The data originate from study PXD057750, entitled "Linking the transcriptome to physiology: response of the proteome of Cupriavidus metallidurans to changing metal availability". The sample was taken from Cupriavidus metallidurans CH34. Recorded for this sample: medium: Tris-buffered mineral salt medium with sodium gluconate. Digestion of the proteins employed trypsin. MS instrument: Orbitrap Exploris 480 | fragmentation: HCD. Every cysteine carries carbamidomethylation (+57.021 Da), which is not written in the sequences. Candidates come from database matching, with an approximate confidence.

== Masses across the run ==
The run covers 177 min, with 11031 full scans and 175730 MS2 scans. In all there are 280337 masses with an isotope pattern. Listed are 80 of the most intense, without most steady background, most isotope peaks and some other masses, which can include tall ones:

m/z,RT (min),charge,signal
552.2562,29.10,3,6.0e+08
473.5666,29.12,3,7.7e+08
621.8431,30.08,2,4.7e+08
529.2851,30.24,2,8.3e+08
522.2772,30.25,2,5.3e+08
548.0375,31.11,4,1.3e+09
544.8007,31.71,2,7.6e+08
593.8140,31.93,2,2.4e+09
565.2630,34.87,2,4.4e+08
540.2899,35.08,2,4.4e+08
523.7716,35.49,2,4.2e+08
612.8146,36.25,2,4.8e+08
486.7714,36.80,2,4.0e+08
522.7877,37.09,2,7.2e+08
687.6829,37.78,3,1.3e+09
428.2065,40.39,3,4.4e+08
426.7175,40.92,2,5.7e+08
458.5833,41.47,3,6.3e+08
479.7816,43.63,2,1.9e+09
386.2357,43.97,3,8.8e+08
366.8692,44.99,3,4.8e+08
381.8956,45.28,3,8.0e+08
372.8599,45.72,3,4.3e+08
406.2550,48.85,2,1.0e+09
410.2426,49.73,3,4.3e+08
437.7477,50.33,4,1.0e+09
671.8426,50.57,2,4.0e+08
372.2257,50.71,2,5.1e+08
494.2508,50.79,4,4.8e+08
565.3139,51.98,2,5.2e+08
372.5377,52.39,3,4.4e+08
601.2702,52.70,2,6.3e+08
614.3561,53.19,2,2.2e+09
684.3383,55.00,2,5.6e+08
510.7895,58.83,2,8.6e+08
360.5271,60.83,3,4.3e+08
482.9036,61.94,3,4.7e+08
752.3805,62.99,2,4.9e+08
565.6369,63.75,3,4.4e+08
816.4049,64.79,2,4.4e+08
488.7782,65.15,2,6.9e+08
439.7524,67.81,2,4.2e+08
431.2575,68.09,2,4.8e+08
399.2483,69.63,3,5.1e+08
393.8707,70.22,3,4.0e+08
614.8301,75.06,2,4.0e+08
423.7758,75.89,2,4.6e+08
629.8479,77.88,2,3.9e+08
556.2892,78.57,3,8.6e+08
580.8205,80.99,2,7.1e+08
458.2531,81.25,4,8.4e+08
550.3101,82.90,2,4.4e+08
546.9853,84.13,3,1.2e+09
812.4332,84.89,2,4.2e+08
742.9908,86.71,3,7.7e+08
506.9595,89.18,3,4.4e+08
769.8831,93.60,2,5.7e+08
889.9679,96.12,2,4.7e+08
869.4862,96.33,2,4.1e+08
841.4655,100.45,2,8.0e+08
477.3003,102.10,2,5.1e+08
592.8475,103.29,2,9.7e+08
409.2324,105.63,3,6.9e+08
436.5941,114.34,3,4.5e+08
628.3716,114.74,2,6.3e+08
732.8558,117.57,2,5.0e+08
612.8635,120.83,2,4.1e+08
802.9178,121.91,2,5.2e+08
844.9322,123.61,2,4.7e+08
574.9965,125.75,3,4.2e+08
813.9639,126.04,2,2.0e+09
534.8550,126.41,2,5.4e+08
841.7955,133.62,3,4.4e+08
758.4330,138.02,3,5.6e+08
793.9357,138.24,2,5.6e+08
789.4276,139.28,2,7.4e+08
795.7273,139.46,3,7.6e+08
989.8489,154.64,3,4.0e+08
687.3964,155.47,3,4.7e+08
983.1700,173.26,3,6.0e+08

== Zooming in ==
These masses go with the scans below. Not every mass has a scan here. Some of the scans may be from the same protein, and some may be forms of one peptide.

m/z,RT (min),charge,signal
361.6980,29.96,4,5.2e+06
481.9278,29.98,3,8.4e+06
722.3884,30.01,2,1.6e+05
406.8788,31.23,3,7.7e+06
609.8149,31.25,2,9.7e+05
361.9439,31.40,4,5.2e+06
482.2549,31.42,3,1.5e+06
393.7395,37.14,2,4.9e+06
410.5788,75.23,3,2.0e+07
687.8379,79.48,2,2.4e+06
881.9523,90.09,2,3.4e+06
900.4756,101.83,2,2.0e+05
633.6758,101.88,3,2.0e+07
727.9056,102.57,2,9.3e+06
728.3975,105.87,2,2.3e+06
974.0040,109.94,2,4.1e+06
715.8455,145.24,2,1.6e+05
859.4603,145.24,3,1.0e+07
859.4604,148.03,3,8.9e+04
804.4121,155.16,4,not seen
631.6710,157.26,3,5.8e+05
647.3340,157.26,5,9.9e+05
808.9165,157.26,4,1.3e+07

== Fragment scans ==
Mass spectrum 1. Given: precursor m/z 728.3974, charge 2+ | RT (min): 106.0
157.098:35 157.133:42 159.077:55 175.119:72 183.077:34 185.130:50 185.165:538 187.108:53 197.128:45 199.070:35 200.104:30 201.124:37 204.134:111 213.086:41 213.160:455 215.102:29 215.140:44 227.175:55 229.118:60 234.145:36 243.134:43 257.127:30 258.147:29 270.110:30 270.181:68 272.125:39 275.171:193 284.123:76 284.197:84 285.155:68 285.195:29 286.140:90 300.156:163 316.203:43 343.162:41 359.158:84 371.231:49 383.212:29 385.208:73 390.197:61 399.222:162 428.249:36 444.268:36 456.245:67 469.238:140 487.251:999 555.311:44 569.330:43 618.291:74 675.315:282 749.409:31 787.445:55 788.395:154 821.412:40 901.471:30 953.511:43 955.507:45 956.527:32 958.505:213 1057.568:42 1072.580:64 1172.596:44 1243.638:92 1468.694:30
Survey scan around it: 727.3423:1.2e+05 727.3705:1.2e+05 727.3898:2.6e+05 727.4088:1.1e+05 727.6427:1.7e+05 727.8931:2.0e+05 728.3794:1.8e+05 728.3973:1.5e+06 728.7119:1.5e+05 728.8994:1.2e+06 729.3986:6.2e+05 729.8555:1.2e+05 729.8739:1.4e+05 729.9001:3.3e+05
Rank 1: VLADVGLLGMPN[Deamidated]AGK - near certain
Peak assignments:
157.10 → internal VG
185.17 → a2
187.11 → y2-NH3
204.13 → y2
213.09 → internal PN[Deamidated]
213.16 → b2
215.10 → internal DV
227.18 → internal LL
258.15 → y3-NH3
270.18 → internal VGL
272.13 → internal DVG
275.17 → y3
284.12 → internal PN[Deamidated]A
284.20 → b3
286.14 → internal ADV
300.16 → internal LAD
343.16 → internal ADVG
371.23 → a4
385.21 → internal DVGL
390.20 → y4
399.22 → b4
487.25 → y5
555.31 → b6
618.29 → y6
675.32 → y7
788.40 → y8
901.47 → y9
958.51 → y10
1057.57 → y11
1172.60 → y12
1243.64 → y13

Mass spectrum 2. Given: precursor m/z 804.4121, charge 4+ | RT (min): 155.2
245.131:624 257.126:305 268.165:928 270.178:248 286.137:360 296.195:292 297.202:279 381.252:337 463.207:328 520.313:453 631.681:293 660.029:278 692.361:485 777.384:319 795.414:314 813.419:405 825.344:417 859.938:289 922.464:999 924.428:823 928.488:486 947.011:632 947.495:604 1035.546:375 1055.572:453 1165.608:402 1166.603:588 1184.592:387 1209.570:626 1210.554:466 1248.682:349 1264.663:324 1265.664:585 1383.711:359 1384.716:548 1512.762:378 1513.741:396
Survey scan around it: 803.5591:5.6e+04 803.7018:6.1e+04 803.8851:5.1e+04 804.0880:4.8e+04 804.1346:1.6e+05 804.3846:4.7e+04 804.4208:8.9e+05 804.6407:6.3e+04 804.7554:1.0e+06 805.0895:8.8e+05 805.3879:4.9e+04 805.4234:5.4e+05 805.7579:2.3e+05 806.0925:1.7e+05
Rank 1: VD[Dehydrated]HEQSFVVADIPGLIEGAAEGAGLGHQFLR - long shot / VDHEQS[Dehydrated]FVVADIPGLIEGAAEGAGLGHQFLR - long shot / VDHE[Dehydrated]QSFVVADIPGLIEGAAEGAGLGHQFLR - long shot
The fragments leave the site open.
Peak assignments (top candidate):
268.17 → internal IPG
381.25 → internal IPGL
631.68 → y19(3+)
692.36 → y14(2+)
795.41 → b15(2+)
813.42 → y16(2+)
825.34 → b7
924.43 → b8
947.01 → y19(2+)
1055.57 → y10
1166.60 → y11-H2O
1209.57 → b11
1383.71 → y14
1384.72 → y14 isotope
1512.76 → y15

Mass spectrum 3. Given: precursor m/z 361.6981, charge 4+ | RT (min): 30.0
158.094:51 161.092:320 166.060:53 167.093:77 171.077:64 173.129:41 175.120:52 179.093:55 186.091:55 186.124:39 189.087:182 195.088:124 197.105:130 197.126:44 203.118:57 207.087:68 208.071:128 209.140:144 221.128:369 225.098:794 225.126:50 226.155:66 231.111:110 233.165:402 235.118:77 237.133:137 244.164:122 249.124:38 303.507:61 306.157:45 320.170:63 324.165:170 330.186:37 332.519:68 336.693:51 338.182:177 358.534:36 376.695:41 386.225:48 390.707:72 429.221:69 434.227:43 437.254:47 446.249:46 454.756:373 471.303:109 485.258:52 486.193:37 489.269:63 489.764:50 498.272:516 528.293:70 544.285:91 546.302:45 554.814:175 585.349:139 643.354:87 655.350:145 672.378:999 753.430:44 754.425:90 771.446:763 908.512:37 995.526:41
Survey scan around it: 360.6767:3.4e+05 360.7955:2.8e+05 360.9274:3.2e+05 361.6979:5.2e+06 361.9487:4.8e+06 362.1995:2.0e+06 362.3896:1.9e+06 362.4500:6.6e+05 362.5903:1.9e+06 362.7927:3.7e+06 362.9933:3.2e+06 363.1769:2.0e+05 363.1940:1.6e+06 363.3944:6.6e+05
Rank 1: STFISHVSNARPK - near certain
Peak assignments:
161.09 → a2
171.08 → b2-H2O
189.09 → b2
197.11 → internal SH-CO
207.09 → internal SH-H2O
209.14 → internal HV-CO
221.13 → internal TF-CO
225.10 → internal SH
226.16 → y2-H2O
231.11 → internal TF-H2O
237.13 → internal HV
244.16 → y2
249.12 → internal TF
303.51 → y8(3+)
306.16 → internal SHV-H2O
320.17 → internal ISH-H2O
324.17 → internal SHV
332.52 → y9(3+)
336.69 → y6(2+)
338.18 → internal ISH
386.23 → y7(2+)
429.22 → internal SNAR
437.25 → internal ISHV
454.76 → y8(2+)
471.30 → y4
489.27 → y9-H2O(2+)
498.27 → y9(2+)
546.30 → y10-NH3(2+)
554.81 → y10(2+)
585.35 → y5
655.35 → y6-NH3
672.38 → y6
753.43 → y7-H2O
754.43 → y7-NH3
771.45 → y7
908.51 → y8

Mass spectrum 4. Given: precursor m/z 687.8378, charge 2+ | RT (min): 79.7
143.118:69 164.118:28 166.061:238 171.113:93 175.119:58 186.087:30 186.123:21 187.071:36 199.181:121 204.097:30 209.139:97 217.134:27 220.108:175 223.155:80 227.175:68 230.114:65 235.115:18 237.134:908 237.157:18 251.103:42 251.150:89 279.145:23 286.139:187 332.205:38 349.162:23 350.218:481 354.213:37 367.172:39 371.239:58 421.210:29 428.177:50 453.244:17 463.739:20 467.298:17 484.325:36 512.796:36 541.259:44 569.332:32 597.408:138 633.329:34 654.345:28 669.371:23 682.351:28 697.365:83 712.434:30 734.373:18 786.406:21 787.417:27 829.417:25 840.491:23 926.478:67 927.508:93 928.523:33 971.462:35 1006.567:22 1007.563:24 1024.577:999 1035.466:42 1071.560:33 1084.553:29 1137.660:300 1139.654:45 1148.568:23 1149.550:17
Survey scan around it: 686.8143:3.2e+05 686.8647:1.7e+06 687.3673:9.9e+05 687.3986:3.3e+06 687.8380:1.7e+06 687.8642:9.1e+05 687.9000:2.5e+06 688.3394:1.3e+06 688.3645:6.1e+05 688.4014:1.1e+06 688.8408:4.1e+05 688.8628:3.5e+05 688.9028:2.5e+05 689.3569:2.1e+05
Rank 1: VADYPFTTLHPN - very likely
Peak assignments:
143.12 → a2
171.11 → b2
230.11 → y2
286.14 → b3
349.16 → y3-H2O
367.17 → y3
463.74 → y8(2+)
682.35 → y6
829.42 → y7
926.48 → y8

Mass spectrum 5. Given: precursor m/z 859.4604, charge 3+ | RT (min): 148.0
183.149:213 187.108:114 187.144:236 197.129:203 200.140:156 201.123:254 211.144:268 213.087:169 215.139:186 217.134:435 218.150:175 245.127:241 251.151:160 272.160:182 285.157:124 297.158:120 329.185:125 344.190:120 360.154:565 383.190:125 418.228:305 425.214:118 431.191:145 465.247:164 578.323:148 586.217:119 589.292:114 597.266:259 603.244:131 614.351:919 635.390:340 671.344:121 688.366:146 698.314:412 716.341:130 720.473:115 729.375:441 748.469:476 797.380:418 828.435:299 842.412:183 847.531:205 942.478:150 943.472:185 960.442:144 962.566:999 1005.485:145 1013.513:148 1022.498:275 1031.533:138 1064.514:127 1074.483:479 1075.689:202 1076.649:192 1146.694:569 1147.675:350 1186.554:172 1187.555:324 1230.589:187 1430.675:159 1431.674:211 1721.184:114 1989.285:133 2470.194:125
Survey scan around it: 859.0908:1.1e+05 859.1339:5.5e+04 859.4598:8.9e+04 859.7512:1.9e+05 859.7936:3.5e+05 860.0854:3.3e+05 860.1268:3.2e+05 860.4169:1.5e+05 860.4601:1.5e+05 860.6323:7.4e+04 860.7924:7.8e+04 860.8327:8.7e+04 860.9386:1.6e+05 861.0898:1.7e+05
Rank 1: TGLLLHIVDIAPFDENVDPVAEAK - near certain
Peak assignments:
200.14 → y2-H2O
201.12 → y2-NH3
218.15 → y2
272.16 → b3
329.19 → y3-H2O
360.15 → internal PFD
383.19 → internal DPVA
418.23 → y4
431.19 → internal APFD
465.25 → internal HIVD
614.35 → y6
635.39 → b6
720.47 → a7
729.38 → y7
748.47 → b7
828.44 → y8
847.53 → b8
942.48 → y9
962.57 → b9
1146.69 → b11
1186.55 → y11
1430.68 → y13
1431.67 → y13 isotope

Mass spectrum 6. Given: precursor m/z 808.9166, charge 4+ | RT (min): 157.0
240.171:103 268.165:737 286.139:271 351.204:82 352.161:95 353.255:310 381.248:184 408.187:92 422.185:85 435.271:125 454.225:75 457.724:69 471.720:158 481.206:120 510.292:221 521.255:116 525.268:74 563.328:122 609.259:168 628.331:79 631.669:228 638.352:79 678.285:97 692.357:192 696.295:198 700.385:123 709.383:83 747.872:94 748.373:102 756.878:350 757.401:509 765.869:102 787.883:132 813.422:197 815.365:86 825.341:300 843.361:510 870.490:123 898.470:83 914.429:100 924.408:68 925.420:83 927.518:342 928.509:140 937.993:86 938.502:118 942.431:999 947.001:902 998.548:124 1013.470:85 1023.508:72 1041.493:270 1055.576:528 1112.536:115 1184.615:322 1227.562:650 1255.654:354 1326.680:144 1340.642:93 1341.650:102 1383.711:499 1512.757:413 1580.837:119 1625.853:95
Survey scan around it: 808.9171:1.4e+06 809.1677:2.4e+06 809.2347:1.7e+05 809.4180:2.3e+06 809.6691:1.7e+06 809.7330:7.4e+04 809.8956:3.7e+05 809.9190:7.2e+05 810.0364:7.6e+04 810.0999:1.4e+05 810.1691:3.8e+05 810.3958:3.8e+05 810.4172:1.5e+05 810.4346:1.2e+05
Rank 1: VDHEQSFVVADIPGLIEGAAEGAGLGHQFLR - near certain
Peak assignments:
268.17 → internal IPG
286.14 → internal VAD
352.16 → b3
381.25 → internal IPGL
422.19 → b7(2+)
435.27 → y3
471.72 → b8(2+)
481.21 → b4
510.29 → internal PGLIE
521.26 → b9(2+)
563.33 → y4
609.26 → b5
628.33 → y12(2+)
631.67 → y19(3+)
678.29 → b6-H2O
692.36 → y14(2+)
696.30 → b6
700.39 → y5
747.87 → b14(2+)
748.37 → y15-NH3(2+)
756.88 → y15(2+)
757.40 → y6
813.42 → y16(2+)
815.37 → a7
825.34 → b7-H2O
843.36 → b7
870.49 → y7
898.47 → y18(2+)
914.43 → a8
924.41 → b8-H2O
925.42 → b8-NH3
927.52 → y8
937.99 → y19-H2O(2+)
938.50 → y19-NH3(2+)
942.43 → b8
947.00 → y19(2+)
998.55 → y9
1041.49 → b9
1055.58 → y10
1112.54 → b10
1184.62 → y11
1227.56 → b11
1255.65 → y12
1326.68 → y13
1340.64 → b12
1341.65 → b12 isotope
1383.71 → y14
1512.76 → y15
1625.85 → y16

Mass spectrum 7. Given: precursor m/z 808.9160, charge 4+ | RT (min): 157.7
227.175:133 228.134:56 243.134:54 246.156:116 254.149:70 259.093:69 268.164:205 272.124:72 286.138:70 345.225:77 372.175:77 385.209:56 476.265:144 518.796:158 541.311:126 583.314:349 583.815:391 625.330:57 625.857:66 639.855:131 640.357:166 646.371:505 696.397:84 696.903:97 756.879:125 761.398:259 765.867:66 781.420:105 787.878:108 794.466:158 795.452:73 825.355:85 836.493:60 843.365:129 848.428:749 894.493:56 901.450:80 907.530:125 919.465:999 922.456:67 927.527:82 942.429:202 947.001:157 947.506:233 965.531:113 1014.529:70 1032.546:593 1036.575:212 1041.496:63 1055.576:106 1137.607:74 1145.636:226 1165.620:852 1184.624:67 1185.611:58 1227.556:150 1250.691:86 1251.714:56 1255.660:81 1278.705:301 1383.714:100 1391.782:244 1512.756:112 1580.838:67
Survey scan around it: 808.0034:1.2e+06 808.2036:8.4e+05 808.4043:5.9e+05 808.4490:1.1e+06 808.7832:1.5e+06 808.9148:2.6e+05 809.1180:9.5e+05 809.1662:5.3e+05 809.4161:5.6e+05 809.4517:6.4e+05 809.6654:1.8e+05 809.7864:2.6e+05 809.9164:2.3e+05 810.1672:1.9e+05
Same precursor as scan 6. Shared peaks include scan 6's y8, y10, y11, y12, y14, y15, y15(2+) and y19(2+).
Rank 1: VDHEQSFVVADIPGLIEGAAEGAGLGHQFLR - very likely
Peak assignments:
583.82 → y11-H2O(2+)
756.88 → y15(2+)
825.36 → b7-H2O
843.37 → b7
927.53 → y8
942.43 → b8
947.00 → y19(2+)
947.51 → y19(2+) isotope
1041.50 → b9
1055.58 → y10
1137.61 → y23-NH3(2+)
1184.62 → y11
1227.56 → b11
1255.66 → y12
1383.71 → y14
1512.76 → y15

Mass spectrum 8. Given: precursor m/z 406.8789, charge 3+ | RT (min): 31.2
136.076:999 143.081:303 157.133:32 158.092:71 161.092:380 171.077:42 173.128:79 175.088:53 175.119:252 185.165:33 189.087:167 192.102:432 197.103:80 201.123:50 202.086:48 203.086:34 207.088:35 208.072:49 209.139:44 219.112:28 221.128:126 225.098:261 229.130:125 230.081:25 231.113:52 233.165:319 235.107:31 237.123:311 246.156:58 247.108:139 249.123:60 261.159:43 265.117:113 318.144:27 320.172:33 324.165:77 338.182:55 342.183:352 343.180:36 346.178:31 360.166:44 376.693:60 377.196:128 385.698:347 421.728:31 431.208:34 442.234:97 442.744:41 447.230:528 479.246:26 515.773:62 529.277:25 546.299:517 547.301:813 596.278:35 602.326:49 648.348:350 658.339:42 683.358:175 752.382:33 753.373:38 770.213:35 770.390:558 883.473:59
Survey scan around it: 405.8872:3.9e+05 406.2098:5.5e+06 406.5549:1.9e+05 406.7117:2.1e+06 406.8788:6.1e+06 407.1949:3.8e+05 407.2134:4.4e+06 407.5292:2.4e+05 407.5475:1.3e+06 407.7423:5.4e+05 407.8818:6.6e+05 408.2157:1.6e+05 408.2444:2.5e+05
Relative to scan 3, this peptide measures about 225.15 Da lighter. The peaks in common include that scan's b2. Shifted by that mass, divided by the ion's charge: that scan's y4 to 246.16 (y2 here), y6 to 447.23 (y4 here), y7 to 546.30 (y5 here), y8 to 683.36 (y6 here), y8(2+) to 342.18 (y6(2+) here).
Rank 1: STFISHVSNAR - near certain
Peak assignments:
158.09 → y1-NH3
161.09 → a2
171.08 → b2-H2O
173.13 → internal IS-CO
175.12 → y1
189.09 → b2
197.10 → internal SH-CO
201.12 → internal IS
207.09 → internal SH-H2O
221.13 → internal TF-CO
225.10 → internal SH
229.13 → y2-NH3
231.11 → internal TF-H2O
233.17 → internal FI-CO
246.16 → y2
249.12 → internal TF
261.16 → internal FI
318.14 → b3-H2O
320.17 → internal ISH-H2O
324.17 → internal SHV
338.18 → internal ISH
342.18 → y6(2+)
376.69 → y7-H2O(2+)
385.70 → y7(2+)
447.23 → y4
515.77 → y9(2+)
529.28 → y5-NH3
546.30 → y5
683.36 → y6
752.38 → y7-H2O
770.39 → y7
883.47 → y8

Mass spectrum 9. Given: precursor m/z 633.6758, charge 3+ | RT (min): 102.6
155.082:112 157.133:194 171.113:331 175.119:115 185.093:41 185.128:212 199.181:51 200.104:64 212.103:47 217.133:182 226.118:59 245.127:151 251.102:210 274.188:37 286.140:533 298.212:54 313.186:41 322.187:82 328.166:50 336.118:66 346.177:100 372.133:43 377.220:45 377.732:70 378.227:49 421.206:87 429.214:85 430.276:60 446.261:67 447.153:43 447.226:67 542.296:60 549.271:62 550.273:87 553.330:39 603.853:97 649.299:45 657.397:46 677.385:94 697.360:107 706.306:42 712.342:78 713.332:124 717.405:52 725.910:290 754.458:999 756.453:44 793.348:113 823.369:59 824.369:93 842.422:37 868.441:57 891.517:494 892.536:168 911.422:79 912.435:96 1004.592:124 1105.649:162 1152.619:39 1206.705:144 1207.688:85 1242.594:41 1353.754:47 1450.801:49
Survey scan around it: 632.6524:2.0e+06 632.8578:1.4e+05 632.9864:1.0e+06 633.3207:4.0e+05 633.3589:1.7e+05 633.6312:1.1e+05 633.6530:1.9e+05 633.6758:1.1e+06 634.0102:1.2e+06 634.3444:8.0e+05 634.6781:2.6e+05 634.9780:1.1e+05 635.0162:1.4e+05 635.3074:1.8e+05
Against scan 4, this peptide measures about 524.34 Da heavier. Shared peaks include that scan's b2 and b3. Shifted by that mass: that scan's y2 to 754.46 (y7 here), y3 to 891.52 (y8 here), y6 to 1206.71 (y11 here), y7 to 1353.75 (y12 here), y8 to 1450.80 (y13 here).
Rank 1: VADYPFTTLHPNLGVVR - near certain
Peak assignments:
171.11 → b2
175.12 → y1
212.10 → internal PN
217.13 → internal PF-CO
245.13 → internal PF
274.19 → y2
286.14 → b3
328.17 → internal PFT-H2O
346.18 → internal PFT
377.73 → y7(2+)
430.28 → y4
446.26 → y8(2+)
447.23 → internal PFTT
553.33 → y10(2+)
603.85 → y11(2+)
657.40 → y6
677.39 → y12(2+)
717.41 → y13-NH3(2+)
725.91 → y13(2+)
754.46 → y7
891.52 → y8
1004.59 → y9
1105.65 → y10
1206.71 → y11
1353.75 → y12
1450.80 → y13

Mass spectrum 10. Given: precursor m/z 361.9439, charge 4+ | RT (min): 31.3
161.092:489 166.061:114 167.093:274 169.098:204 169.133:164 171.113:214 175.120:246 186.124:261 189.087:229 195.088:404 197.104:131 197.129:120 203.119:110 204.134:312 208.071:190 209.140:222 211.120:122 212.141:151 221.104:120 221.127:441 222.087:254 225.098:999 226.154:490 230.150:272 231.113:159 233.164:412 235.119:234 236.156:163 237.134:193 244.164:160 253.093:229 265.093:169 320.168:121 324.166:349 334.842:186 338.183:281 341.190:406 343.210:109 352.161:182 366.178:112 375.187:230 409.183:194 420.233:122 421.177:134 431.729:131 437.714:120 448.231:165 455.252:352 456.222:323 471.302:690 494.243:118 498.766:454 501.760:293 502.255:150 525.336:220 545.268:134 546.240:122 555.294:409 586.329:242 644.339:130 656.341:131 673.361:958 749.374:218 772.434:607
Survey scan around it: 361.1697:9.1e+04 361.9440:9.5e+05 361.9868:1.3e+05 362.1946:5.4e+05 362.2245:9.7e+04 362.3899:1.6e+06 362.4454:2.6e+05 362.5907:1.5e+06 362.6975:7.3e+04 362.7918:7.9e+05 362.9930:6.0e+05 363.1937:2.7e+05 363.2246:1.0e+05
Against scan 3, the neutral mass is about 0.98 Da heavier. Shared peaks include that scan's b2, y2 and y4. Moved by the same mass, divided by the ion's charge: that scan's y5 to 586.33, y6 to 673.36, y7 to 772.43, y8(2+) to 455.25, y9(2+) to 498.77.
Rank 1: STFISHVSN[Deamidated]ARPK - near certain
Peak assignments:
161.09 → a2
189.09 → b2
226.15 → y2-H2O
236.16 → y4(2+)
244.16 → y2
324.17 → internal SHV
338.18 → internal ISH
455.25 → y8(2+)
471.30 → y4
498.77 → y9(2+)
586.33 → y5
656.34 → y6-NH3
673.36 → y6
772.43 → y7

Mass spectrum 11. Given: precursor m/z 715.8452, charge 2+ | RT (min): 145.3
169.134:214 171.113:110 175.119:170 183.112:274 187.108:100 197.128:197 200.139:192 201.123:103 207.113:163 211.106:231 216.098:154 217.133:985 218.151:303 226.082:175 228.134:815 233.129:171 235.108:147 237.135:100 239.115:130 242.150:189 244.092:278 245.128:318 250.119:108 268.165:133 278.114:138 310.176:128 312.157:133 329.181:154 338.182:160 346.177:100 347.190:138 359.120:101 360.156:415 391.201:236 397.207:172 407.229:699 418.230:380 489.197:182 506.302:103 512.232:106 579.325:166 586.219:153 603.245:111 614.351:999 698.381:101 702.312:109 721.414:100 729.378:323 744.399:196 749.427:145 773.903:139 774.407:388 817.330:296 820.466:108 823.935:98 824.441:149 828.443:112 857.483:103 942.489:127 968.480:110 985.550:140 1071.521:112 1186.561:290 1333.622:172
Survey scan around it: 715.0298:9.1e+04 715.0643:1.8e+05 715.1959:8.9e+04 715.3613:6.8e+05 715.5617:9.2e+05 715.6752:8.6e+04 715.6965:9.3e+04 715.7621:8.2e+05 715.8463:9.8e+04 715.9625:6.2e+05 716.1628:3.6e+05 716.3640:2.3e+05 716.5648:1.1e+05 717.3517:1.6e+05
Compared with scan 5, this peptide measures about 1145.68 Da lighter. Shared peaks include that scan's y2, y4, y6, y7, y8, y9 and y11.
Rank 1: PFDENVDPVAEAK - near certain
Peak assignments:
169.13 → internal PV-CO
171.11 → internal VA
197.13 → internal PV
200.14 → y2-H2O
201.12 → y2-NH3
216.10 → internal EN-CO
217.13 → a2
218.15 → y2
226.08 → internal EN-H2O
244.09 → internal EN
245.13 → b2
268.17 → internal PVA
312.16 → internal VDP
329.18 → y3-H2O
347.19 → y3
359.12 → internal DEN
360.16 → b3
397.21 → internal PVAE
418.23 → y4
489.20 → b4
586.22 → b5-NH3
603.25 → b5
614.35 → y6
702.31 → b6
729.38 → y7
817.33 → b7
828.44 → y8
942.49 → y9
1071.52 → y10
1186.56 → y11
1333.62 → y12

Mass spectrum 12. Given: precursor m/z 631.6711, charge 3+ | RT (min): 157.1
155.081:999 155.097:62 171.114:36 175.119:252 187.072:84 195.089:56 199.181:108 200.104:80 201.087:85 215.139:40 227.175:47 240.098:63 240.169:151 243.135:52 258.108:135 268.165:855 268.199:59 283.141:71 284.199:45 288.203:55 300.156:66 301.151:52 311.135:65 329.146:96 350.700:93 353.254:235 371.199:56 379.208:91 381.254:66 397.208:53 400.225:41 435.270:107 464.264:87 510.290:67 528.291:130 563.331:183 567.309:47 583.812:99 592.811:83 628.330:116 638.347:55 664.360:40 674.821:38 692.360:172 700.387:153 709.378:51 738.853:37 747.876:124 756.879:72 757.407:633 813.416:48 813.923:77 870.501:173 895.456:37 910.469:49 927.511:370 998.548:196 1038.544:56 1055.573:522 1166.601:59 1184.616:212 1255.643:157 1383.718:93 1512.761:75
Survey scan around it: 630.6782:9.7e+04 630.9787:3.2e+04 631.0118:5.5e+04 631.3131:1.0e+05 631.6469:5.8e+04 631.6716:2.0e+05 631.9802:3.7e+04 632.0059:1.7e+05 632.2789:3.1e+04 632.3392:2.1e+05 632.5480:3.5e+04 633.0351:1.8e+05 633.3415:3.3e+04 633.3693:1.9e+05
Relative to scan 7, the neutral mass is about 1339.64 Da lighter. The two peak together, so the shorter may have broken off the longer in the ion source. Recurring here: that scan's y8, y10, y11, y12, y14, y15 and y15(2+).
Rank 1: PGLIEGAAEGAGLGHQFLR - near certain
Peak assignments:
155.08 → b2
171.11 → internal GL
175.12 → y1
187.07 → internal EG
195.09 → internal GH
199.18 → internal LI-CO
200.10 → internal GAA
201.09 → internal AE
215.14 → internal IE-CO
227.18 → internal LI
240.10 → internal EGA-H2O
240.17 → a3
243.14 → internal IE
258.11 → internal EGA
268.17 → b3
284.20 → internal GLI
288.20 → y2
300.16 → internal IEG
329.15 → internal EGAA
350.70 → y5(2+)
353.25 → a4
379.21 → y6(2+)
381.25 → b4
435.27 → y3
464.26 → y8(2+)
510.29 → b5
528.29 → y10(2+)
563.33 → y4
567.31 → b6
583.81 → y11-H2O(2+)
592.81 → y11(2+)
628.33 → y12(2+)
638.35 → b7
692.36 → y14(2+)
700.39 → y5
709.38 → b8
747.88 → y15-H2O(2+)
756.88 → y15(2+)
757.41 → y6
813.42 → y16(2+)
813.92 → y16(2+) isotope
870.50 → y7
895.46 → b10
927.51 → y8
998.55 → y9
1038.54 → y10-NH3
1055.57 → y10
1166.60 → y11-H2O
1184.62 → y11
1255.64 → y12
1383.72 → y14
1512.76 → y15

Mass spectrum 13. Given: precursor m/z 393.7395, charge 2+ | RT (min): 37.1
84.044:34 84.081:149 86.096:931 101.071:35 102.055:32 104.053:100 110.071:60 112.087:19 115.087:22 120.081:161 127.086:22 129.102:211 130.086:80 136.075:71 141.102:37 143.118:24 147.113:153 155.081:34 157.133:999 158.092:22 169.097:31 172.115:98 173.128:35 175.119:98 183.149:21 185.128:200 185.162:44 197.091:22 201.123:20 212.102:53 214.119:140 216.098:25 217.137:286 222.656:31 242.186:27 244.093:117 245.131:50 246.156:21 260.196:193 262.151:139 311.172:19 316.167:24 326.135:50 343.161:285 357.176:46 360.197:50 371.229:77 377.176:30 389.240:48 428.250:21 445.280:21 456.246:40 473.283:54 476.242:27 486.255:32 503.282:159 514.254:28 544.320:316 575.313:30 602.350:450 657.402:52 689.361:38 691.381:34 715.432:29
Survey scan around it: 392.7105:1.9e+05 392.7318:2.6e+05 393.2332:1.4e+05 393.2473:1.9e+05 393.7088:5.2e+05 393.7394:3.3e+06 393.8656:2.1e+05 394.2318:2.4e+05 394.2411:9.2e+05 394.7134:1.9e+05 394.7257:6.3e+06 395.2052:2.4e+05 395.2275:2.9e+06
Rank 1: AIVNELK - near certain
Peak assignments:
84.04 → E-H2O immonium
84.08 → K-NH3 immonium
86.10 → L/I immonium
102.06 → E immonium
129.10 → y1-H2O
130.09 → y1-NH3
147.11 → y1
157.13 → a2
185.13 → b2
214.12 → internal VN
216.10 → internal NE-CO
242.19 → y2-H2O
244.09 → internal NE
260.20 → y2
343.16 → internal VNE
357.18 → internal NEL
371.23 → y3-H2O
389.24 → y3
456.25 → internal IVNE
486.26 → y4-NH3
503.28 → y4
602.35 → y5
715.43 → y6

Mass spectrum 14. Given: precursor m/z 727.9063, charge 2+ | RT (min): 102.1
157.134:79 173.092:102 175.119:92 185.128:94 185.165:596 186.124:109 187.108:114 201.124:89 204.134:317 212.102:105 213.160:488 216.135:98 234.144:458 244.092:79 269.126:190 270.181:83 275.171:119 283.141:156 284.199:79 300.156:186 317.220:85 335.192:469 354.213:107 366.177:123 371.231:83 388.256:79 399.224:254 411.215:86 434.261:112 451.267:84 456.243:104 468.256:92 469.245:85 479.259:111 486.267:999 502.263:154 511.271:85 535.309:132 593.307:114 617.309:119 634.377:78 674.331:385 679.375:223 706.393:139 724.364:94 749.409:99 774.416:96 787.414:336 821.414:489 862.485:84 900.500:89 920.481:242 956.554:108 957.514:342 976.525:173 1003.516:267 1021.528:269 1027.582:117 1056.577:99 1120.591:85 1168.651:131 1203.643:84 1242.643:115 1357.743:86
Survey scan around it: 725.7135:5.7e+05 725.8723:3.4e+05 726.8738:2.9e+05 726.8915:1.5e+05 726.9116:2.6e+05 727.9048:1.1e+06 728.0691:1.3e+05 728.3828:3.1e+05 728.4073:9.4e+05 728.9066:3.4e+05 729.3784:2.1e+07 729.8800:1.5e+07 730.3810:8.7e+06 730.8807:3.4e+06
Relative to scan 1, this peptide measures about 0.98 Da lighter. Recurring here: scan 1's b2, b3, b4, y2 and y3. Moved by the same mass: that scan's y5 to 486.27, y6 to 617.31, y7 to 674.33, y8 to 787.41, y9 to 900.50.
Rank 1: VLADVGLLGMPNAGK - near certain
Peak assignments:
157.13 → internal LA-CO
185.13 → internal LA
185.17 → a2
186.12 → y2-H2O
187.11 → y2-NH3
204.13 → y2
212.10 → internal PN
213.16 → b2
270.18 → internal VGL
275.17 → y3
283.14 → internal PNA
284.20 → b3
300.16 → internal LAD
371.23 → a4
399.22 → b4
469.25 → y5-NH3
479.26 → y10(2+)
486.27 → y5
617.31 → y6
674.33 → y7
787.41 → y8
900.50 → y9
957.51 → y10
1056.58 → y11
1242.64 → y13

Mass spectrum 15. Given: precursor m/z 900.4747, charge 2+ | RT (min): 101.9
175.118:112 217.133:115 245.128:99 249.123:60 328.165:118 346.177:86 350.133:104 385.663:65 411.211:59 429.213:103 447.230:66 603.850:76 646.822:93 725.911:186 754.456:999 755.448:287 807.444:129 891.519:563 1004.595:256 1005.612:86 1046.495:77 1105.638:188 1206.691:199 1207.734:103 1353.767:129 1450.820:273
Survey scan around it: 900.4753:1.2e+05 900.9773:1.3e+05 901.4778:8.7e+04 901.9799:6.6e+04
Against scan 9, this peptide measures about 99.07 Da lighter. The peaks in common include scan 9's y8, y9, y10, y11, y11(2+), y12, y13 and y13(2+).
Rank 1: ADYPFTTLHPNLGVVR - near certain
Peak assignments:
175.12 → y1
217.13 → internal PF-CO
245.13 → internal PF
249.12 → internal FT
328.17 → internal PFT-H2O
346.18 → internal PFT
350.13 → b3
603.85 → y11(2+)
725.91 → y13(2+)
754.46 → y7
807.44 → y14(2+)
891.52 → y8
1004.60 → y9
1046.50 → b9
1105.64 → y10
1206.69 → y11
1353.77 → y12
1450.82 → y13

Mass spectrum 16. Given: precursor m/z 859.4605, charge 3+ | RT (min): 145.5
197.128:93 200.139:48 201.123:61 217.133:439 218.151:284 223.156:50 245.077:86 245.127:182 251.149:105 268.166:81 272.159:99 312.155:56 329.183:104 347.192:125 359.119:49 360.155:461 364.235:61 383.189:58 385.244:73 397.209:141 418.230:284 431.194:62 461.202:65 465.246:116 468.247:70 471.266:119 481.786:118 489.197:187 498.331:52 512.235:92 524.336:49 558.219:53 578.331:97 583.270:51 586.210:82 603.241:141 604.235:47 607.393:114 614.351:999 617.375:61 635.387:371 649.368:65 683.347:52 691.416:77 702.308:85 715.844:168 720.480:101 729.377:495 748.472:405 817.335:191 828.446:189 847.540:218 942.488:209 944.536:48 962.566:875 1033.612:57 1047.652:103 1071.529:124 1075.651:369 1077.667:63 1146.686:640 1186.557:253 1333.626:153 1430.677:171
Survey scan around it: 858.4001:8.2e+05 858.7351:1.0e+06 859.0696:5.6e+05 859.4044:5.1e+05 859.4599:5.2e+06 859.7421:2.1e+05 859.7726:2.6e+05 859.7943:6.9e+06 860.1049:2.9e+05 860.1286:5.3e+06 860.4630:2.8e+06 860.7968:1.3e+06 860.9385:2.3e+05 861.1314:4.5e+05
Same precursor as scan 5, but 3 min earlier. Recurring here: scan 5's y2, y4, y6, y7, y8, y9, y11 and y13.
Rank 1: TGLLLHIVDIAPFDENVDPVAEAK - near certain
Peak assignments:
197.13 → internal PV
200.14 → y2-H2O
201.12 → y2-NH3
217.13 → internal PF-CO
218.15 → y2
223.16 → internal LH-CO
245.08 → internal DE
245.13 → internal PF
251.15 → internal LH
268.17 → internal PVA
272.16 → b3
312.16 → internal VDP
329.18 → y3-H2O
347.19 → y3
359.12 → internal DEN
360.16 → internal PFD
364.24 → internal LLH
383.19 → internal DPVA
385.24 → b4
397.21 → internal DIAP
418.23 → y4
431.19 → internal APFD
465.25 → internal HIVD
468.25 → internal PVAEA
481.79 → b9(2+)
489.20 → internal PFDE
498.33 → b5
603.24 → internal PFDEN
607.39 → a6
614.35 → y6
617.38 → b6-H2O
635.39 → b6
702.31 → internal PFDENV
715.84 → y13(2+)
720.48 → a7
729.38 → y7
748.47 → b7
828.45 → y8
847.54 → b8
942.49 → y9
962.57 → b9
1047.65 → a10
1071.53 → y10
1075.65 → b10
1146.69 → b11
1186.56 → y11
1333.63 → y12
1430.68 → y13

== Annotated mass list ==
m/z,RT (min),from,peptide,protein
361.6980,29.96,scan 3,STFISHVSNARPK,obg
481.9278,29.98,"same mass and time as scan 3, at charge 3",STFISHVSNARPK,obg
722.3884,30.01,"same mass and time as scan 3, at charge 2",STFISHVSNARPK,obg
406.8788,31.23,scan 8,STFISHVSNAR,obg
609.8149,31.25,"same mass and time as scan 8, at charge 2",STFISHVSNAR,obg
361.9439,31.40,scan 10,STFISHVSN[Deamidated]ARPK,obg
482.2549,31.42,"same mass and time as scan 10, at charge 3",STFISHVSN[Deamidated]ARPK,obg
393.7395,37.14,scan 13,AIVNELK,obg
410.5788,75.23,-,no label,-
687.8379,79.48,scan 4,VADYPFTTLHPN,obg
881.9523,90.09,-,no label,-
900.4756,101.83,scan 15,ADYPFTTLHPNLGVVR,obg
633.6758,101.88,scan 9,VADYPFTTLHPNLGVVR,obg
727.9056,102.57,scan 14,VLADVGLLGMPNAGK,obg
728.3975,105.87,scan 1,VLADVGLLGMPN[Deamidated]AGK,obg
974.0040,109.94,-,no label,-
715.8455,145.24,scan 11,PFDENVDPVAEAK,obg
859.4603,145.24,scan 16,TGLLLHIVDIAPFDENVDPVAEAK,obg
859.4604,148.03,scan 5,TGLLLHIVDIAPFDENVDPVAEAK,obg
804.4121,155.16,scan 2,VD[Dehydrated]HEQSFVVADIPGLIEGAAEGAGLGHQFLR (only a guess),"obg, if the peptide is right"
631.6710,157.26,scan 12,PGLIEGAAEGAGLGHQFLR,obg
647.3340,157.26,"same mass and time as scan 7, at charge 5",VDHEQSFVVADIPGLIEGAAEGAGLGHQFLR,obg
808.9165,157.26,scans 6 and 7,VDHEQSFVVADIPGLIEGAAEGAGLGHQFLR,obg

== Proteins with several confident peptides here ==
- Scans 1, 3, 4, 5, 6, 7, 8, 9, 10, 11, 12, 13, 14, 15 and 16: 11 peptides of GTPase Obg (obg, Q1LIQ0). These scans cover residues 158-233 and 238-268 of its 365 residues. Scan 2 may belong here too.